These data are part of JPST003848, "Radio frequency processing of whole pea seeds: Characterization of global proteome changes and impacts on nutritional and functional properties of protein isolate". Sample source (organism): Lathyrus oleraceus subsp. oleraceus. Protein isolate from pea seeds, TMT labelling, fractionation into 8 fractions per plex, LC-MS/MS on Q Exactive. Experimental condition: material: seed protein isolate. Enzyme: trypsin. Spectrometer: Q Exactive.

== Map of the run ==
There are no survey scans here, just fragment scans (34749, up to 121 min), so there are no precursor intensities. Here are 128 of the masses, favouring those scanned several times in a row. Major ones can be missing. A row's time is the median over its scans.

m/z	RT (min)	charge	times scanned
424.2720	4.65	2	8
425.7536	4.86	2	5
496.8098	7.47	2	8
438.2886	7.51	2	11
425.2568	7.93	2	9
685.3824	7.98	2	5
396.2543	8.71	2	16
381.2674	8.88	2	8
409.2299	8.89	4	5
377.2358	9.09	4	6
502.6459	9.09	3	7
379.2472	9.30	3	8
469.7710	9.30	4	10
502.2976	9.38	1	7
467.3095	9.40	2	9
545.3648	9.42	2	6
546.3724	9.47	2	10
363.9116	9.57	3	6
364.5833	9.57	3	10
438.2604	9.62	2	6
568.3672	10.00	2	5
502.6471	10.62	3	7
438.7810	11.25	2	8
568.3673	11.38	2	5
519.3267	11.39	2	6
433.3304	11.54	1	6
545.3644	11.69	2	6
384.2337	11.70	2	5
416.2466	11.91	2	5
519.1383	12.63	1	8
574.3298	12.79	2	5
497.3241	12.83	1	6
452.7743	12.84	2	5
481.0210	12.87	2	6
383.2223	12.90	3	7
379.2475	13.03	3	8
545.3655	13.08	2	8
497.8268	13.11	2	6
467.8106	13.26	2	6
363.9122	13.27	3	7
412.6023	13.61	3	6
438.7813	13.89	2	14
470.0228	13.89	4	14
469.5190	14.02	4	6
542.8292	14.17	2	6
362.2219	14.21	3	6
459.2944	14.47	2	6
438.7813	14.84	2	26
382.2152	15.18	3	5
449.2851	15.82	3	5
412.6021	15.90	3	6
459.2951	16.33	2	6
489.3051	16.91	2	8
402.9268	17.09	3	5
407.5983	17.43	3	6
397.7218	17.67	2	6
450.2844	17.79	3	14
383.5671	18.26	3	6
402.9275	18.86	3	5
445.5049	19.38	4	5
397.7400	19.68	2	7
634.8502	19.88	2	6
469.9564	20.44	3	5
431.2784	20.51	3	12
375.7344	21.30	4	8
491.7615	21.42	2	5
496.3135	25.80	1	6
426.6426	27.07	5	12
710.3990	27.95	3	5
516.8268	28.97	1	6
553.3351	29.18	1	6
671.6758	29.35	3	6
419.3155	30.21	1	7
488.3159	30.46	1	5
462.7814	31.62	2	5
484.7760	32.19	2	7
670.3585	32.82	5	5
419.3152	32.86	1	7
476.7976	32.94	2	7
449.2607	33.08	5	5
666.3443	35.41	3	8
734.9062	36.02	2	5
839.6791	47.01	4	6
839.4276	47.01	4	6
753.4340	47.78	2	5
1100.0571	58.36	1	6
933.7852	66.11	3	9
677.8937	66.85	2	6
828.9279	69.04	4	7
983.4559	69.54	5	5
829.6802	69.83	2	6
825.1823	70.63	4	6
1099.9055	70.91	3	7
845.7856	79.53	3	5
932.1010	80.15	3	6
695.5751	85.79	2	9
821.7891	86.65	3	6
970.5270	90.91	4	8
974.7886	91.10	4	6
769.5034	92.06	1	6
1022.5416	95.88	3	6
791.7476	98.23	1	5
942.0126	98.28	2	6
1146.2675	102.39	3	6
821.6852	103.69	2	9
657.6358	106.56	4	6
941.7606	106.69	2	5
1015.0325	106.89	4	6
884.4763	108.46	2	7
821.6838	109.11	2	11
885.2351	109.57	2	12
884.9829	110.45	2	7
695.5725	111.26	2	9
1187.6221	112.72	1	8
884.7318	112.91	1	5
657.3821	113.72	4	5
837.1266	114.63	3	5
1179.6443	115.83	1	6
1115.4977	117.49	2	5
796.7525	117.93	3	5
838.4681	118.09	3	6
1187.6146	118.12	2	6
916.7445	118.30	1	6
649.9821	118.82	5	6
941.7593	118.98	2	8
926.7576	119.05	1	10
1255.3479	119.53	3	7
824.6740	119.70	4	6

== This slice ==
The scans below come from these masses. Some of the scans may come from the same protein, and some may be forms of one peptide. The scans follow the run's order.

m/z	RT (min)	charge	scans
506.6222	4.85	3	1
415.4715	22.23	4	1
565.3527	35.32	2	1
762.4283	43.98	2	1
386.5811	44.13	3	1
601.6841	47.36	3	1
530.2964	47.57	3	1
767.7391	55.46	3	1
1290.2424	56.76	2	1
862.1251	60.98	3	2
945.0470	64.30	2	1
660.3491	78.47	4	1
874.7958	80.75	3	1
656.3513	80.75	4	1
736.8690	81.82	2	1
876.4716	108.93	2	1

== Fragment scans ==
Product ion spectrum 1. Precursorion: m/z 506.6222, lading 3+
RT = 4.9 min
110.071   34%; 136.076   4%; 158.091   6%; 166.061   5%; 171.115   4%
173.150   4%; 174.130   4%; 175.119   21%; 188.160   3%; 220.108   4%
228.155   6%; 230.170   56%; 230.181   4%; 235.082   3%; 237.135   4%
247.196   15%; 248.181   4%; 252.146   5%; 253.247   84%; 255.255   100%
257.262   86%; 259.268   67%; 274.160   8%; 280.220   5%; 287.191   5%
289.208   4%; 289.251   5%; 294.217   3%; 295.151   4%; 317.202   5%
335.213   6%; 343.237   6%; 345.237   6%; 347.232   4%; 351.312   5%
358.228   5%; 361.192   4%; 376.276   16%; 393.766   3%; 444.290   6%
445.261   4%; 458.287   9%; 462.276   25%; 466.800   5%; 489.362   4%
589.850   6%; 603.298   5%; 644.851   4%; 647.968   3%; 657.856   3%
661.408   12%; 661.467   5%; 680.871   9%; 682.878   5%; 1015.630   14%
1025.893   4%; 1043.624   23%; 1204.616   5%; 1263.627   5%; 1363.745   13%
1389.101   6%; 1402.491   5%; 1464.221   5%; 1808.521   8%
Top candidate: [TMT6plex]-K[TMT6plex]QAEQYHR, probability 0.60 / anything else, probability 0.40
Protein: Proteasome subunit alpha type (KIW84_010262, A0A9D4YJD4), if the peptide is right
Peaks accounted for: 110.07 (imm H), 136.08 (imm Y), 158.09 (y1-NH3), 175.12 (y1), 230.17 (intact tag), 294.22 (b1²⁺), 295.15 (y2-NH3), 393.77 (b3²⁺), 458.29 (b4²⁺), 603.30 (y4), 1015.63 (a5), 1043.62 (b5)

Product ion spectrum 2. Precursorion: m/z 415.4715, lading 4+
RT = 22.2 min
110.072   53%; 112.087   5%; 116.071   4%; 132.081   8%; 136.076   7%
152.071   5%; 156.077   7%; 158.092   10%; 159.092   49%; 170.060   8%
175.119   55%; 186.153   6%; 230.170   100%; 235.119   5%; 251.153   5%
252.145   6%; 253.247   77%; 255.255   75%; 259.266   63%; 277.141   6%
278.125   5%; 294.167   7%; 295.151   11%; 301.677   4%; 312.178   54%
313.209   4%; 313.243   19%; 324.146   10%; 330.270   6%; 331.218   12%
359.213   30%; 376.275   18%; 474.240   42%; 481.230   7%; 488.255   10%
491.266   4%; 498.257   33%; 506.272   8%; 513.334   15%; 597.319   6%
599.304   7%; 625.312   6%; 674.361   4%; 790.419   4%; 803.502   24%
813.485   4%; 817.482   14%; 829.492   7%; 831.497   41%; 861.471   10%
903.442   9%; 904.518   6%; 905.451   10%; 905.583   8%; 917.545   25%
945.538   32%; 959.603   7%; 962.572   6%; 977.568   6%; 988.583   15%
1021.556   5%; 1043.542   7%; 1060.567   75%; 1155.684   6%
Top candidate: [TMT6plex]-EDK[TMT6plex]NDTWHR, probability 0.99
Protein: SHSP domain-containing protein (KIW84_021205, A0A9D4Y754)
Peaks accounted for: 110.07 (imm H), 112.09 (imm R-NH3), 158.09 (y1-NH3), 159.09 (imm W), 175.12 (y1), 230.17 (intact tag), 294.17 (y2-H2O), 295.15 (y2-NH3), 312.18 (y2), 324.15 (internal WH), 331.22 (a1), 359.21 (b1), 474.24 (b2), 481.23 (y3-NH3), 498.26 (y3), 599.30 (y4), 803.50 (a3), 813.49 (b3-H2O), 831.50 (b3), 917.55 (a4), 945.54 (b4), 1043.54 (b5-NH3), 1060.57 (b5)

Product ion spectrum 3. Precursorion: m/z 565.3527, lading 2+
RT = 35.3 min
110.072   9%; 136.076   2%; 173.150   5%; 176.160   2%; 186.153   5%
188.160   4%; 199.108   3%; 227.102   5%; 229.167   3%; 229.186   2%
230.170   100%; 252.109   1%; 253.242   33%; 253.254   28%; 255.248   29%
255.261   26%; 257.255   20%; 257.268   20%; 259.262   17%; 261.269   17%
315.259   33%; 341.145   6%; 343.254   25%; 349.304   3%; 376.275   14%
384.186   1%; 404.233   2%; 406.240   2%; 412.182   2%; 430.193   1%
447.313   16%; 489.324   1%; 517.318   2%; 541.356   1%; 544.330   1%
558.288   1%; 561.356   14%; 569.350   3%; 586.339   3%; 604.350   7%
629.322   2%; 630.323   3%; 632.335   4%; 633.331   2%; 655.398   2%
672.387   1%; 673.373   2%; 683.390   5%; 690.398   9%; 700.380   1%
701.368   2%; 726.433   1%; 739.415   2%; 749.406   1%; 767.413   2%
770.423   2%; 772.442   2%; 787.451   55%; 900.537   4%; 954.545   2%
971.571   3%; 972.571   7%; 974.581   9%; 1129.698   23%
Top candidate: [TMT6plex]-LPGGEAK[TMT6plex], probability 0.15 / [TMT6plex]-LPGGAEK[TMT6plex], probability 0.15 / anything else, probability 0.70
Peaks accounted for, assuming the first: 230.17 (intact tag), 315.26 (a1), 341.15 (internal PGGE), 343.25 (b1), 376.28 (y1), 412.18 (internal PGGEA), 447.31 (y2), 655.40 (a5), 672.39 (y5-H2O), 673.37 (y5-NH3), 683.39 (b5), 690.40 (y5), 770.42 (y6-NH3), 787.45 (y6), 1129.70 (parent)

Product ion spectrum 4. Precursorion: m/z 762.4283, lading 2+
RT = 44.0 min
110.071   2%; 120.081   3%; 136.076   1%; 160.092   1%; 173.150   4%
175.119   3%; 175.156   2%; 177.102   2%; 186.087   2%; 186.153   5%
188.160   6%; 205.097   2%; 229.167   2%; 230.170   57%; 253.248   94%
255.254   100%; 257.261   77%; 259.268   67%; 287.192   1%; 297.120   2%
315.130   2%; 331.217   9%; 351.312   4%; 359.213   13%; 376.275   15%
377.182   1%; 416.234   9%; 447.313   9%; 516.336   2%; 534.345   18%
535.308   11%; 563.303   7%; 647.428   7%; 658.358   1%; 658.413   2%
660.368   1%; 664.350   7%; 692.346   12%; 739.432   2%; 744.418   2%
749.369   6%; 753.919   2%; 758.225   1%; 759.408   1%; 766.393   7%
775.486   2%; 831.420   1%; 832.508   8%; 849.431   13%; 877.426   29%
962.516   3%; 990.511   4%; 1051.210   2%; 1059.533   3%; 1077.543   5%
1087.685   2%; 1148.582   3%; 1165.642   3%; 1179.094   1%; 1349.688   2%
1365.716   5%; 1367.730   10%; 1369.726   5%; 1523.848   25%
Top candidate: [TMT6plex]-EGFEGQISAK[TMT6plex], probability 0.99
Protein: Proteasome subunit alpha type (KIW84_010262, A0A9D4YJD4)
Peaks accounted for: 120.08 (imm F), 230.17 (intact tag), 297.12 (internal EGQ-H2O), 315.13 (internal EGQ), 331.22 (a1), 359.21 (b1), 376.28 (y1), 416.23 (b2), 447.31 (y2), 516.34 (y3-H2O), 534.35 (y3), 535.31 (a3), 563.30 (b3), 647.43 (y4), 664.35 (a4), 692.35 (b4), 749.37 (b5), 753.92 (parent-NH3²⁺), 775.49 (y5), 832.51 (y6), 849.43 (a6), 877.43 (b6), 962.52 (a7), 990.51 (b7), 1059.53 (b8-H2O), 1077.54 (b8), 1148.58 (b9), 1165.64 (y9), 1523.85 (parent)

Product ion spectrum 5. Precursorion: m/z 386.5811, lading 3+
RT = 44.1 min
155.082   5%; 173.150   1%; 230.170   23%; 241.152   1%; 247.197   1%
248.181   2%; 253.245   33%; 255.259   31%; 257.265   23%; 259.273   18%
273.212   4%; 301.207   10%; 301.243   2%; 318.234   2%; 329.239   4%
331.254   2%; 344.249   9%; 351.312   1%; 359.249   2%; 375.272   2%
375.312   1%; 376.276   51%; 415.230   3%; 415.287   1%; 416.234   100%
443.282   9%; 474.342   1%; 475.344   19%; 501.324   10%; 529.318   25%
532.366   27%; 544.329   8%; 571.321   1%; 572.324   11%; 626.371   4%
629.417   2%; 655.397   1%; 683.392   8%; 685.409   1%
Top candidate: [TMT6plex]-ADLPGVK[TMT6plex], probability 0.99
Protein: SHSP domain-containing protein (KIW84_021205, A0A9D4Y754)
Peaks accounted for: 155.08 (internal PG), 230.17 (intact tag), 273.21 (a1), 301.21 (b1), 359.25 (y1-NH3), 376.28 (y1), 416.23 (b2), 475.34 (y2), 501.32 (a3), 529.32 (b3), 532.37 (y3), 626.37 (b4), 629.42 (y4), 655.40 (a5), 683.39 (b5)

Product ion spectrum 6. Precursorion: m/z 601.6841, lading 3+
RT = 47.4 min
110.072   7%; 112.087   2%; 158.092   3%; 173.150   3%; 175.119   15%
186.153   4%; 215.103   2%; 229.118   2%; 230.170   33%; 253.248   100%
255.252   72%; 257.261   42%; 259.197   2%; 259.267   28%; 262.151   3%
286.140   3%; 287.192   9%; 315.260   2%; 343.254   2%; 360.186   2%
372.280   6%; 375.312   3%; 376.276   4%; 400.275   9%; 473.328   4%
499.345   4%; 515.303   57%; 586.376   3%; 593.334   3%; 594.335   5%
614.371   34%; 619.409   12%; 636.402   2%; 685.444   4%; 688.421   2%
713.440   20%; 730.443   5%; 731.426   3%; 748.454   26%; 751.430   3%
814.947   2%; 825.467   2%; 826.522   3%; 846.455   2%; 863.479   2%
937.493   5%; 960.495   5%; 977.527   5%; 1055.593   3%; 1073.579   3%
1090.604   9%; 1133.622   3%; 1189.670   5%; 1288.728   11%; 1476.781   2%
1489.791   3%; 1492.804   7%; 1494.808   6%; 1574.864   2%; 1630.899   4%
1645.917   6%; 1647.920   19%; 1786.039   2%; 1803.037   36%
Top candidate: [TMT6plex]-GIDVVLNDESK[TMT6plex]R, probability 0.99
Protein: Heat shock 70 kDa protein 14 (KIW84_058227, A0A9D4X5D0)
Peaks accounted for: 112.09 (imm R-NH3), 158.09 (y1-NH3), 175.12 (y1), 230.17 (intact tag), 259.20 (a1), 287.19 (b1), 372.28 (a2), 400.28 (b2), 515.30 (b3), 586.38 (a4), 614.37 (b4), 619.41 (y3), 685.44 (a5), 713.44 (b5), 730.44 (y4-H2O), 731.43 (y4-NH3), 748.45 (y4), 826.52 (b6), 846.46 (y5-NH3), 863.48 (y5), 960.50 (y6-NH3), 977.53 (y6), 1055.59 (b8), 1073.58 (y7-NH3), 1090.60 (y7), 1189.67 (y8), 1803.04 (parent)

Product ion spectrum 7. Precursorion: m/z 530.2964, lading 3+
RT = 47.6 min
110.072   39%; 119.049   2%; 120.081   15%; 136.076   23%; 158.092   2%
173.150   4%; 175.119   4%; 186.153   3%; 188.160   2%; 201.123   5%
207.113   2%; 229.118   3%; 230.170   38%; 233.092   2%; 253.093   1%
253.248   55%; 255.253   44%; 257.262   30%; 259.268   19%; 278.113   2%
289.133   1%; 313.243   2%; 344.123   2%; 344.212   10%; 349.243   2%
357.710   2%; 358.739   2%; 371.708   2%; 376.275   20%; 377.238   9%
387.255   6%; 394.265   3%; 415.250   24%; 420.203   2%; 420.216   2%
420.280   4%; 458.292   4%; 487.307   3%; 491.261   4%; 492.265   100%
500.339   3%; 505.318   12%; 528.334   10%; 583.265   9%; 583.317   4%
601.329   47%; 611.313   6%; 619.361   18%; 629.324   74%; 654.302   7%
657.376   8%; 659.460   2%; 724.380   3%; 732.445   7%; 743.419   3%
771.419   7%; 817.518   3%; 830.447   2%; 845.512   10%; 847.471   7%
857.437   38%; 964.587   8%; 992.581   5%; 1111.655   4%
Top candidate: [TMT6plex]-FDHIDINEK[TMT6plex], probability 0.99
Protein: a variant or close relative of Heat shock 70 kDa protein 14 (KIW84_058227, A0A9D4X5D0)
Peaks accounted for: 110.07 (imm H), 120.08 (imm F), 201.12 (internal ID-CO), 229.12 (internal ID), 230.17 (intact tag), 253.09 (internal DH), 349.24 (a1), 371.71 (b4²⁺), 376.28 (y1), 377.24 (b1), 420.22 (b5-H2O²⁺), 487.31 (y2-H2O), 492.27 (b2), 505.32 (y2), 601.33 (a3), 611.31 (b3-H2O), 619.36 (y3), 629.32 (b3), 732.45 (y4), 830.45 (y5-NH3), 847.47 (y5), 857.44 (b5)

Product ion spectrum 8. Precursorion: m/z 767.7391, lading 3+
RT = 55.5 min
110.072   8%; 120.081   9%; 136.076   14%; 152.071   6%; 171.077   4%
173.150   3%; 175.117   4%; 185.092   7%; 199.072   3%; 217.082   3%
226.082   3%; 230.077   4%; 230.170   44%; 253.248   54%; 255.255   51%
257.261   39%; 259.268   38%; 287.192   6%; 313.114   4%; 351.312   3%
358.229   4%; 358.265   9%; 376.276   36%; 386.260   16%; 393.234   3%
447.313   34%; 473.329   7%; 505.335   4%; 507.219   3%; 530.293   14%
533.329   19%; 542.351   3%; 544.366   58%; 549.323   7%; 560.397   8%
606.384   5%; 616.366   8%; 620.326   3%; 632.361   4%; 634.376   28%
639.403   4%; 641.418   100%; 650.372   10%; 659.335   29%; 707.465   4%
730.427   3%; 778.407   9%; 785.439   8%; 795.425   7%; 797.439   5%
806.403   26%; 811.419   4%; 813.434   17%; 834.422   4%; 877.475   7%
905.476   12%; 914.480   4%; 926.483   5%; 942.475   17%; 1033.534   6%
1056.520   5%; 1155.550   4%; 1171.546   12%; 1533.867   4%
Top candidate: [TMT6plex]-YHEFVQASESGEFLAK[TMT6plex] with an M+1 precursor, probability 0.99
Protein: Heat shock 70 kDa protein 14 (KIW84_058227, A0A9D4X5D0)
Peaks accounted for: 110.07 (imm H), 120.08 (imm F), 136.08 (imm Y), 230.17 (intact tag), 358.27 (y1-H2O), 376.28 (y1), 393.23 (b1), 447.31 (y2), 530.29 (b2), 560.40 (y3), 659.34 (b3), 707.47 (y4), 778.41 (a4), 806.40 (b4), 877.48 (a5), 905.48 (b5), 1033.53 (b6)

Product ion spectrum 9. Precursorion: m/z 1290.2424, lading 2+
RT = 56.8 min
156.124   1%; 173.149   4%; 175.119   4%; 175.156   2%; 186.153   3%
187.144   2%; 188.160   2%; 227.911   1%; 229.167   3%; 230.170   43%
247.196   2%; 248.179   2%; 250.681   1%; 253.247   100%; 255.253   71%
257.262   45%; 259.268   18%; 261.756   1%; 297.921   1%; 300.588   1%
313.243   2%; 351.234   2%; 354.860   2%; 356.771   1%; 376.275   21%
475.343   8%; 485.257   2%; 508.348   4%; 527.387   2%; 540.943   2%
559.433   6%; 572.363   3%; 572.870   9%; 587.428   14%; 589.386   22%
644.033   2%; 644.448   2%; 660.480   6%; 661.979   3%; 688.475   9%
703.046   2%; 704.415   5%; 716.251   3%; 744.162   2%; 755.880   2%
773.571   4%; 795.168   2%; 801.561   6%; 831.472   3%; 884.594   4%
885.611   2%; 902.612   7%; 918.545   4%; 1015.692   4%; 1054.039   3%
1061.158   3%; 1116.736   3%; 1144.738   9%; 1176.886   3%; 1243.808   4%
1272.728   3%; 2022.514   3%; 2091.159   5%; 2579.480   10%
Top candidate: [TMT6plex]-K[TMT6plex]TITLEVESSDTIDNVK[TMT6plex], probability 0.99
Protein: Ubiquitin-like domain-containing protein (KIW84_013970, A0A9D5BM33)
Peaks accounted for: 230.17 (intact tag), 376.28 (y1), 475.34 (y2), 559.43 (a1), 572.36 (y3-NH3), 587.43 (b1), 589.39 (y3), 660.48 (a2), 688.48 (b2), 704.42 (y4), 773.57 (a3), 801.56 (b3), 831.47 (b11²⁺), 884.59 (b4-H2O), 902.61 (b4), 918.55 (y6), 1015.69 (b5), 1116.74 (a6), 1144.74 (b6), 1243.81 (b7), 2579.48 (parent)

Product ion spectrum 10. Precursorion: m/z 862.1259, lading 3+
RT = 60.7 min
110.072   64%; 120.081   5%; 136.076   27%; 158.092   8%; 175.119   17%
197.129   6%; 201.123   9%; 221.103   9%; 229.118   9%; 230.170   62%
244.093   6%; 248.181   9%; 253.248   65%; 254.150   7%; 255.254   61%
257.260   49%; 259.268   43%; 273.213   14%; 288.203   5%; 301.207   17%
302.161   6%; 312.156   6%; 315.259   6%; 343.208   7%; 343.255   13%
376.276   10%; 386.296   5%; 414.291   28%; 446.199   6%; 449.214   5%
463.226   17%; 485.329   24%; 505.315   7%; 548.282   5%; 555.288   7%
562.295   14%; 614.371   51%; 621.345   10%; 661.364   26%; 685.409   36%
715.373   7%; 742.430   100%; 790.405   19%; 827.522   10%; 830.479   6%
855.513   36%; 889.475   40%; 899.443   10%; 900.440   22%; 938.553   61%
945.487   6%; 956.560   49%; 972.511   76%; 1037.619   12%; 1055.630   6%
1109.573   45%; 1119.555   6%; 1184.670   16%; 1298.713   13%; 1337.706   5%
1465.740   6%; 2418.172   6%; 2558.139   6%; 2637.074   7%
Top candidate: [TMT6plex]-ALAEAGLTVENIHM[Oxidation]VEVVGSGSR, probability 0.99
Protein: Heat shock 70 kDa protein 14 (KIW84_058227, A0A9D4X5D0)
Peaks accounted for: 110.07 (imm H), 158.09 (y1-NH3), 175.12 (y1), 201.12 (internal TV), 229.12 (internal VE), 230.17 (intact tag), 244.09 (internal EN), 273.21 (a1), 301.21 (b1), 386.30 (a2), 414.29 (b2), 446.20 (y5-NH3), 463.23 (y5), 485.33 (b3), 562.30 (y6), 614.37 (b4), 661.36 (y7), 685.41 (b5), 742.43 (b6), 790.41 (y8), 827.52 (a7), 855.51 (b7), 889.48 (y9), 938.55 (b8-H2O), 956.56 (b8), 972.51 (y10-CH4SO), 1037.62 (b9-H2O), 1055.63 (b9), 1109.57 (y11-CH4SO), 1184.67 (b10), 1298.71 (b11), 1465.74 (y14-CH4SO)

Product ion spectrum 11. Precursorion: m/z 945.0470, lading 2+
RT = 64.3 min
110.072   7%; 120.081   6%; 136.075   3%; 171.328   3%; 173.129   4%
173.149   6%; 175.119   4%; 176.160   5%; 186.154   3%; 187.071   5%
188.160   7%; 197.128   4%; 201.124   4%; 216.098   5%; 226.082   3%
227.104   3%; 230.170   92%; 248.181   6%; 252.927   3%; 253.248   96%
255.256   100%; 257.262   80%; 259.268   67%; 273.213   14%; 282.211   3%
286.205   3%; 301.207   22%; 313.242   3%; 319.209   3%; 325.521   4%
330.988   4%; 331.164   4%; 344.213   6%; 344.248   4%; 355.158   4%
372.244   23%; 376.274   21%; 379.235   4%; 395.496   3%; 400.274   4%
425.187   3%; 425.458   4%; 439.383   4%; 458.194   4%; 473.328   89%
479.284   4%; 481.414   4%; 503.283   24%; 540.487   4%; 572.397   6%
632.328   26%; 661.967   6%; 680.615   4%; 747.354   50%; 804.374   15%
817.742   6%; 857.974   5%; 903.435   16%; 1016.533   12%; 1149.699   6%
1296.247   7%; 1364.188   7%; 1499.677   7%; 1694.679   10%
Top candidate: [TMT6plex]-AAMEN[Deamidated]GVLTVTVPK[TMT6plex], probability 0.99
Protein: SHSP domain-containing protein (KIW84_021205, A0A9D4Y754)
Peaks accounted for: 230.17 (intact tag), 273.21 (a1), 301.21 (b1), 344.25 (a2), 372.24 (b2), 376.27 (y1), 473.33 (y2), 503.28 (b3), 572.40 (y3), 632.33 (b4), 747.35 (b5), 804.37 (b6), 903.44 (b7), 1016.53 (b8)

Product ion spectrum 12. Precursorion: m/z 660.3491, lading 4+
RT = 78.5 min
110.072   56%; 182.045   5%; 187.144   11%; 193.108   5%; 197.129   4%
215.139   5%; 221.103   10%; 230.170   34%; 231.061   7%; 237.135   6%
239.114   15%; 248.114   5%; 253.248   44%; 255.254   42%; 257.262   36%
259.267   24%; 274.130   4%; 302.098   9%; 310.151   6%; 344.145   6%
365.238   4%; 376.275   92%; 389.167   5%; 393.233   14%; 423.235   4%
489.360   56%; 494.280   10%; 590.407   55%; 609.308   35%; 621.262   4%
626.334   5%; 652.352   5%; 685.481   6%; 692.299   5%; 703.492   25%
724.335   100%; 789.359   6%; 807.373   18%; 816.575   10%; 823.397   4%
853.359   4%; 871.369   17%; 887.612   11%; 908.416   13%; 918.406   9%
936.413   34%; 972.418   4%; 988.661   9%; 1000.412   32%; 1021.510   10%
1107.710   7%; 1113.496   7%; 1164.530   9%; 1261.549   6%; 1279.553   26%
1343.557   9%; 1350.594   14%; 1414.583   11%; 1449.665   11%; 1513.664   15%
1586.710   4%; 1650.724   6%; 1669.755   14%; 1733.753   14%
Top candidate: [TMT6plex]-YTDDM[Oxidation]ELDDAVHTAILTLK[TMT6plex], probability 0.99
Protein: Proteasome subunit alpha type (KIW84_010262, A0A9D4YJD4)
Peaks accounted for: 110.07 (imm H), 187.14 (internal LT-CO), 197.13 (internal LT-H2O), 215.14 (internal LT), 221.10 (internal HT-H2O), 230.17 (intact tag), 231.06 (internal DD), 237.14 (internal VH), 239.11 (internal HT), 302.10 (internal DDA), 310.15 (internal HTA), 344.15 (internal LDD), 365.24 (a1), 376.28 (y1), 393.23 (b1), 423.24 (internal HTAI), 489.36 (y2), 494.28 (b2), 590.41 (y3), 609.31 (b3), 685.48 (y4-H2O), 703.49 (y4), 724.34 (b4), 807.37 (b5-CH4SO), 816.58 (y5), 853.36 (b5-H2O), 871.37 (b5), 887.61 (y6), 936.41 (b6-CH4SO), 972.42 (a6), 988.66 (y7), 1000.41 (b6), 1107.71 (y8-H2O), 1113.50 (b7), 1164.53 (b8-CH4SO), 1279.55 (b9-CH4SO), 1343.56 (b9), 1350.59 (b10-CH4SO), 1414.58 (b10), 1449.67 (b11-CH4SO), 1513.66 (b11), 1586.71 (b12-CH4SO), 1650.72 (b12), 1733.75 (b13-H2O)

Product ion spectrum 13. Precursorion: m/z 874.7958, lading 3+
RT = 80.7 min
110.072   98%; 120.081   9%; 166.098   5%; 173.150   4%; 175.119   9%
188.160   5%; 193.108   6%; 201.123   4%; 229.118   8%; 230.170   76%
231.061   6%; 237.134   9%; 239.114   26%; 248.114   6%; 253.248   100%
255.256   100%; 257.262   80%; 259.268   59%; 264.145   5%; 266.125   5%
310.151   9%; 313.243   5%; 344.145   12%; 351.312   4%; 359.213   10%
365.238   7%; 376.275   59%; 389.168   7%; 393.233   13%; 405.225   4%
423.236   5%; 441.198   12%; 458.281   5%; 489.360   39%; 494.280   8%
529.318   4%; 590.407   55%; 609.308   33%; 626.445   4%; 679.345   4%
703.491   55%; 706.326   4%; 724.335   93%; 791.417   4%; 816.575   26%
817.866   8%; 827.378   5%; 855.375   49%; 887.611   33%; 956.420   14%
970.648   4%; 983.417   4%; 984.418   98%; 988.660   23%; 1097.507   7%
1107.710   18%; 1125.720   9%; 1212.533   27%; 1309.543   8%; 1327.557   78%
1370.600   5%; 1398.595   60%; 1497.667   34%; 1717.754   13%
Relative to scan 12, the neutral mass is about 16.00 Da lighter. Shared peaks include scan 12's b4, y1, y2, y3, y4, y5, y6 and y7. Moved by the same mass: scan 12's b5 to 855.38, b6 to 984.42, b7 to 1097.51, b9 to 1327.56, b10 to 1398.60.
Top candidate: [TMT6plex]-YTDDMELDDAVHTAILTLK[TMT6plex], probability 0.99
Protein: Proteasome subunit alpha type (KIW84_010262, A0A9D4YJD4)
Peaks accounted for: 110.07 (imm H), 201.12 (internal LD-CO), 229.12 (internal LD), 230.17 (intact tag), 231.06 (internal DD), 237.13 (internal VH), 239.11 (internal HT), 310.15 (internal HTA), 344.15 (internal LDD), 365.24 (a1), 376.28 (y1), 393.23 (b1), 423.24 (internal HTAI), 489.36 (y2), 494.28 (b2), 590.41 (y3), 609.31 (b3), 703.49 (y4), 706.33 (b4-H2O), 724.34 (b4), 816.58 (y5), 817.87 (b12²⁺), 827.38 (a5), 855.38 (b5), 887.61 (y6), 956.42 (a6), 970.65 (y7-H2O), 984.42 (b6), 988.66 (y7), 1097.51 (b7), 1107.71 (y8-H2O), 1125.72 (y8), 1212.53 (b8), 1309.54 (b9-H2O), 1327.56 (b9), 1370.60 (a10), 1398.60 (b10), 1497.67 (b11), 1717.75 (b13-H2O)

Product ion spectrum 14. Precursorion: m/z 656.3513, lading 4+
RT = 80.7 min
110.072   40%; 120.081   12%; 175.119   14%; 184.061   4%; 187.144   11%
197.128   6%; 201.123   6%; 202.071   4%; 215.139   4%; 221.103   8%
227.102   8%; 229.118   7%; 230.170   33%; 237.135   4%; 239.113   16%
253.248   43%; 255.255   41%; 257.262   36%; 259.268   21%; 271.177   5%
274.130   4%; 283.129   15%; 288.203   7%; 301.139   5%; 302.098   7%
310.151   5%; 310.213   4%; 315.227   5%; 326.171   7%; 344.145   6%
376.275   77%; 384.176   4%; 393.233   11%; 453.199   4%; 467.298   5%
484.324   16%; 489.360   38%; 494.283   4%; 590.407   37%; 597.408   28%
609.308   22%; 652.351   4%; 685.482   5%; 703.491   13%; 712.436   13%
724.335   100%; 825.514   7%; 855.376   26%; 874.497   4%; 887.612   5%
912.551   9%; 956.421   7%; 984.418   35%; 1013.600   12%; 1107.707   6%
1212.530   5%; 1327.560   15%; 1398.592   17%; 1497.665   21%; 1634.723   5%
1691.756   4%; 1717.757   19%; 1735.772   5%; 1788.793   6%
The same neutral mass as scan 13, at another charge and at about the same time. Recurring here: scan 13's b9, b10, b11, y1, y2, y3, y4 and y6.
Top candidate: [TMT6plex]-YTDDMELDDAVHTAILTLK[TMT6plex], probability 0.99
Protein: Proteasome subunit alpha type (KIW84_010262, A0A9D4YJD4)
Peaks accounted for: 110.07 (imm H), 187.14 (internal LT-CO), 197.13 (internal LT-H2O), 201.12 (internal LD-CO), 215.14 (internal LT), 221.10 (internal HT-H2O), 229.12 (internal LD), 230.17 (intact tag), 237.14 (internal VH), 239.11 (internal HT), 302.10 (internal DDA), 310.15 (internal HTA), 344.15 (internal LDD), 376.28 (y1), 393.23 (b1), 489.36 (y2), 494.28 (b2), 590.41 (y3), 609.31 (b3), 685.48 (y4-H2O), 703.49 (y4), 724.34 (b4), 855.38 (b5), 887.61 (y6), 956.42 (a6), 984.42 (b6), 1107.71 (y8-H2O), 1212.53 (b8), 1327.56 (b9), 1398.59 (b10), 1497.67 (b11), 1634.72 (b12), 1717.76 (b13-H2O), 1735.77 (b13), 1788.79 (b14-H2O)

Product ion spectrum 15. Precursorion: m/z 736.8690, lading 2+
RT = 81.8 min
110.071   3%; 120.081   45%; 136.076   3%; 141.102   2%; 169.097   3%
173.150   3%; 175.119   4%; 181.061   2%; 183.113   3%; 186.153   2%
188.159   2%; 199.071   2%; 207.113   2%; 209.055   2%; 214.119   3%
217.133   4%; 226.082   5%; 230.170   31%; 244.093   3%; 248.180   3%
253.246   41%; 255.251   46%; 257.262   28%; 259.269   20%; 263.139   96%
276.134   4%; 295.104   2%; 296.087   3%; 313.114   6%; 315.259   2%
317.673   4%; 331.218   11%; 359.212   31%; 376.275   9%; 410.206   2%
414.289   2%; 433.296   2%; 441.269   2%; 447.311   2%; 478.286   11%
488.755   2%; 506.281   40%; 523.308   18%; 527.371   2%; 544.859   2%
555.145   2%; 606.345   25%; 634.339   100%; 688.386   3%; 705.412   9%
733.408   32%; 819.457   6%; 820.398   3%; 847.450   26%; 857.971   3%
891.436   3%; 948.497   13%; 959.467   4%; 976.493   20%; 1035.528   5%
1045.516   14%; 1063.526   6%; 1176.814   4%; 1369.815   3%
Top candidate: [TMT6plex]-EFQVNESFPF, probability 0.99
Protein: Heat shock 70 kDa protein 14 (KIW84_058227, A0A9D4X5D0)
Peaks accounted for: 120.08 (imm F), 214.12 (internal VN), 226.08 (internal NE-H2O), 230.17 (intact tag), 244.09 (internal NE), 263.14 (y2), 276.13 (internal FQ), 331.22 (a1), 359.21 (b1), 410.21 (y3), 478.29 (a2), 506.28 (b2), 606.35 (a3), 634.34 (b3), 705.41 (a4), 733.41 (b4), 819.46 (a5), 847.45 (b5), 948.50 (a6), 959.47 (b6-NH3), 976.49 (b6), 1035.53 (a7), 1045.52 (b7-H2O), 1063.53 (b7)

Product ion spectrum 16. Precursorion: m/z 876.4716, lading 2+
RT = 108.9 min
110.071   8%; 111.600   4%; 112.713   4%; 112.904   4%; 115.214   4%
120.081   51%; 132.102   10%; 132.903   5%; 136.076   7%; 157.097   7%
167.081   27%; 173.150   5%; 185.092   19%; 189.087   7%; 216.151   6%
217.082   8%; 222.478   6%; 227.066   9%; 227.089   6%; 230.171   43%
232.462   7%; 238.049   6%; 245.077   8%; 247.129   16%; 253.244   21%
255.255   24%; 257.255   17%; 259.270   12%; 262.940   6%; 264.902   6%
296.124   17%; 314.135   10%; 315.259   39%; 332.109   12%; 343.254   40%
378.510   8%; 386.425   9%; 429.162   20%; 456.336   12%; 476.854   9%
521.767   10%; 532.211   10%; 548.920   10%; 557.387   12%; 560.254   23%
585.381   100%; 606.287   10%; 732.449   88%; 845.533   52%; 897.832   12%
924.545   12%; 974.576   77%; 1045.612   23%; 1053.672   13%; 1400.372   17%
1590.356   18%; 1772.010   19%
Top candidate: [TMT6plex]-IIEFLEAFPSEDL, probability 0.99
Protein: Dual specificity protein phosphatase 4 (KIW84_064721, A0A9D5ABG6)
Peaks accounted for: 120.08 (imm F), 132.10 (y1), 157.10 (internal PS-CO), 167.08 (internal PS-H2O), 185.09 (internal PS), 189.09 (internal SE-CO), 217.08 (internal SE), 227.07 (internal ED-H2O), 230.17 (intact tag), 245.08 (internal ED), 247.13 (y2), 296.12 (internal PSE-H2O), 314.14 (internal PSE), 315.26 (a1), 332.11 (internal SED), 343.25 (b1), 429.16 (internal PSED), 456.34 (b2), 557.39 (a3), 560.25 (y5), 585.38 (b3), 732.45 (b4), 845.53 (b5), 974.58 (b6), 1045.61 (b7)

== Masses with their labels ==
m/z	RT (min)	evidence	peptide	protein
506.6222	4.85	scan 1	[TMT6plex]-K[TMT6plex]QAEQYHR (uncertain)	Proteasome subunit alpha type (A0A9D4YJD4), if the peptide is right
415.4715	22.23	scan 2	[TMT6plex]-EDK[TMT6plex]NDTWHR	SHSP domain-containing protein (A0A9D4Y754)
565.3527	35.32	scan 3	[TMT6plex]-LPGGEAK[TMT6plex] (only a guess)	-
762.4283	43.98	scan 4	[TMT6plex]-EGFEGQISAK[TMT6plex]	Proteasome subunit alpha type (A0A9D4YJD4)
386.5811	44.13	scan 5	[TMT6plex]-ADLPGVK[TMT6plex]	SHSP domain-containing protein (A0A9D4Y754)
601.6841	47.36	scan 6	[TMT6plex]-GIDVVLNDESK[TMT6plex]R	Heat shock 70 kDa protein 14 (A0A9D4X5D0)
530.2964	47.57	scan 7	[TMT6plex]-FDHIDINEK[TMT6plex]	a variant or close relative of Heat shock 70 kDa protein 14 (A0A9D4X5D0)
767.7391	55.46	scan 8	[TMT6plex]-YHEFVQASESGEFLAK[TMT6plex] with an M+1 precursor	Heat shock 70 kDa protein 14 (A0A9D4X5D0)
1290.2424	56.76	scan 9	[TMT6plex]-K[TMT6plex]TITLEVESSDTIDNVK[TMT6plex]	Ubiquitin-like domain-containing protein (A0A9D5BM33)
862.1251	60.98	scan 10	[TMT6plex]-ALAEAGLTVENIHM[Oxidation]VEVVGSGSR	Heat shock 70 kDa protein 14 (A0A9D4X5D0)
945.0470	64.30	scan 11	[TMT6plex]-AAMEN[Deamidated]GVLTVTVPK[TMT6plex]	SHSP domain-containing protein (A0A9D4Y754)
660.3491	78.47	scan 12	[TMT6plex]-YTDDM[Oxidation]ELDDAVHTAILTLK[TMT6plex]	Proteasome subunit alpha type (A0A9D4YJD4)
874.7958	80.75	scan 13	[TMT6plex]-YTDDMELDDAVHTAILTLK[TMT6plex]	Proteasome subunit alpha type (A0A9D4YJD4)
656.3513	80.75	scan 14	[TMT6plex]-YTDDMELDDAVHTAILTLK[TMT6plex]	Proteasome subunit alpha type (A0A9D4YJD4)
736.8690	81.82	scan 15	[TMT6plex]-EFQVNESFPF	Heat shock 70 kDa protein 14 (A0A9D4X5D0)
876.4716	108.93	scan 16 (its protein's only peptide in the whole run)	[TMT6plex]-IIEFLEAFPSEDL	Dual specificity protein phosphatase 4 (A0A9D5ABG6) (rests on one peptide)

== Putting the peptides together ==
- Scans 2, 5 and 11: 3 peptides of SHSP domain-containing protein (KIW84_021205, A0A9D4Y754). These scans cover residues 83-89, 114-122 and 147-160 of its 175 residues.
- Scans 4, 12, 13 and 14: 2 peptides of Proteasome subunit alpha type (KIW84_010262, A0A9D4YJD4). These scans cover residues 178-206 of its 235 residues. Scan 1 may belong here too.
- Scans 6, 7, 8, 10 and 15: 5 peptides of Heat shock 70 kDa protein 14 (KIW84_058227, A0A9D4X5D0) or of its close relatives.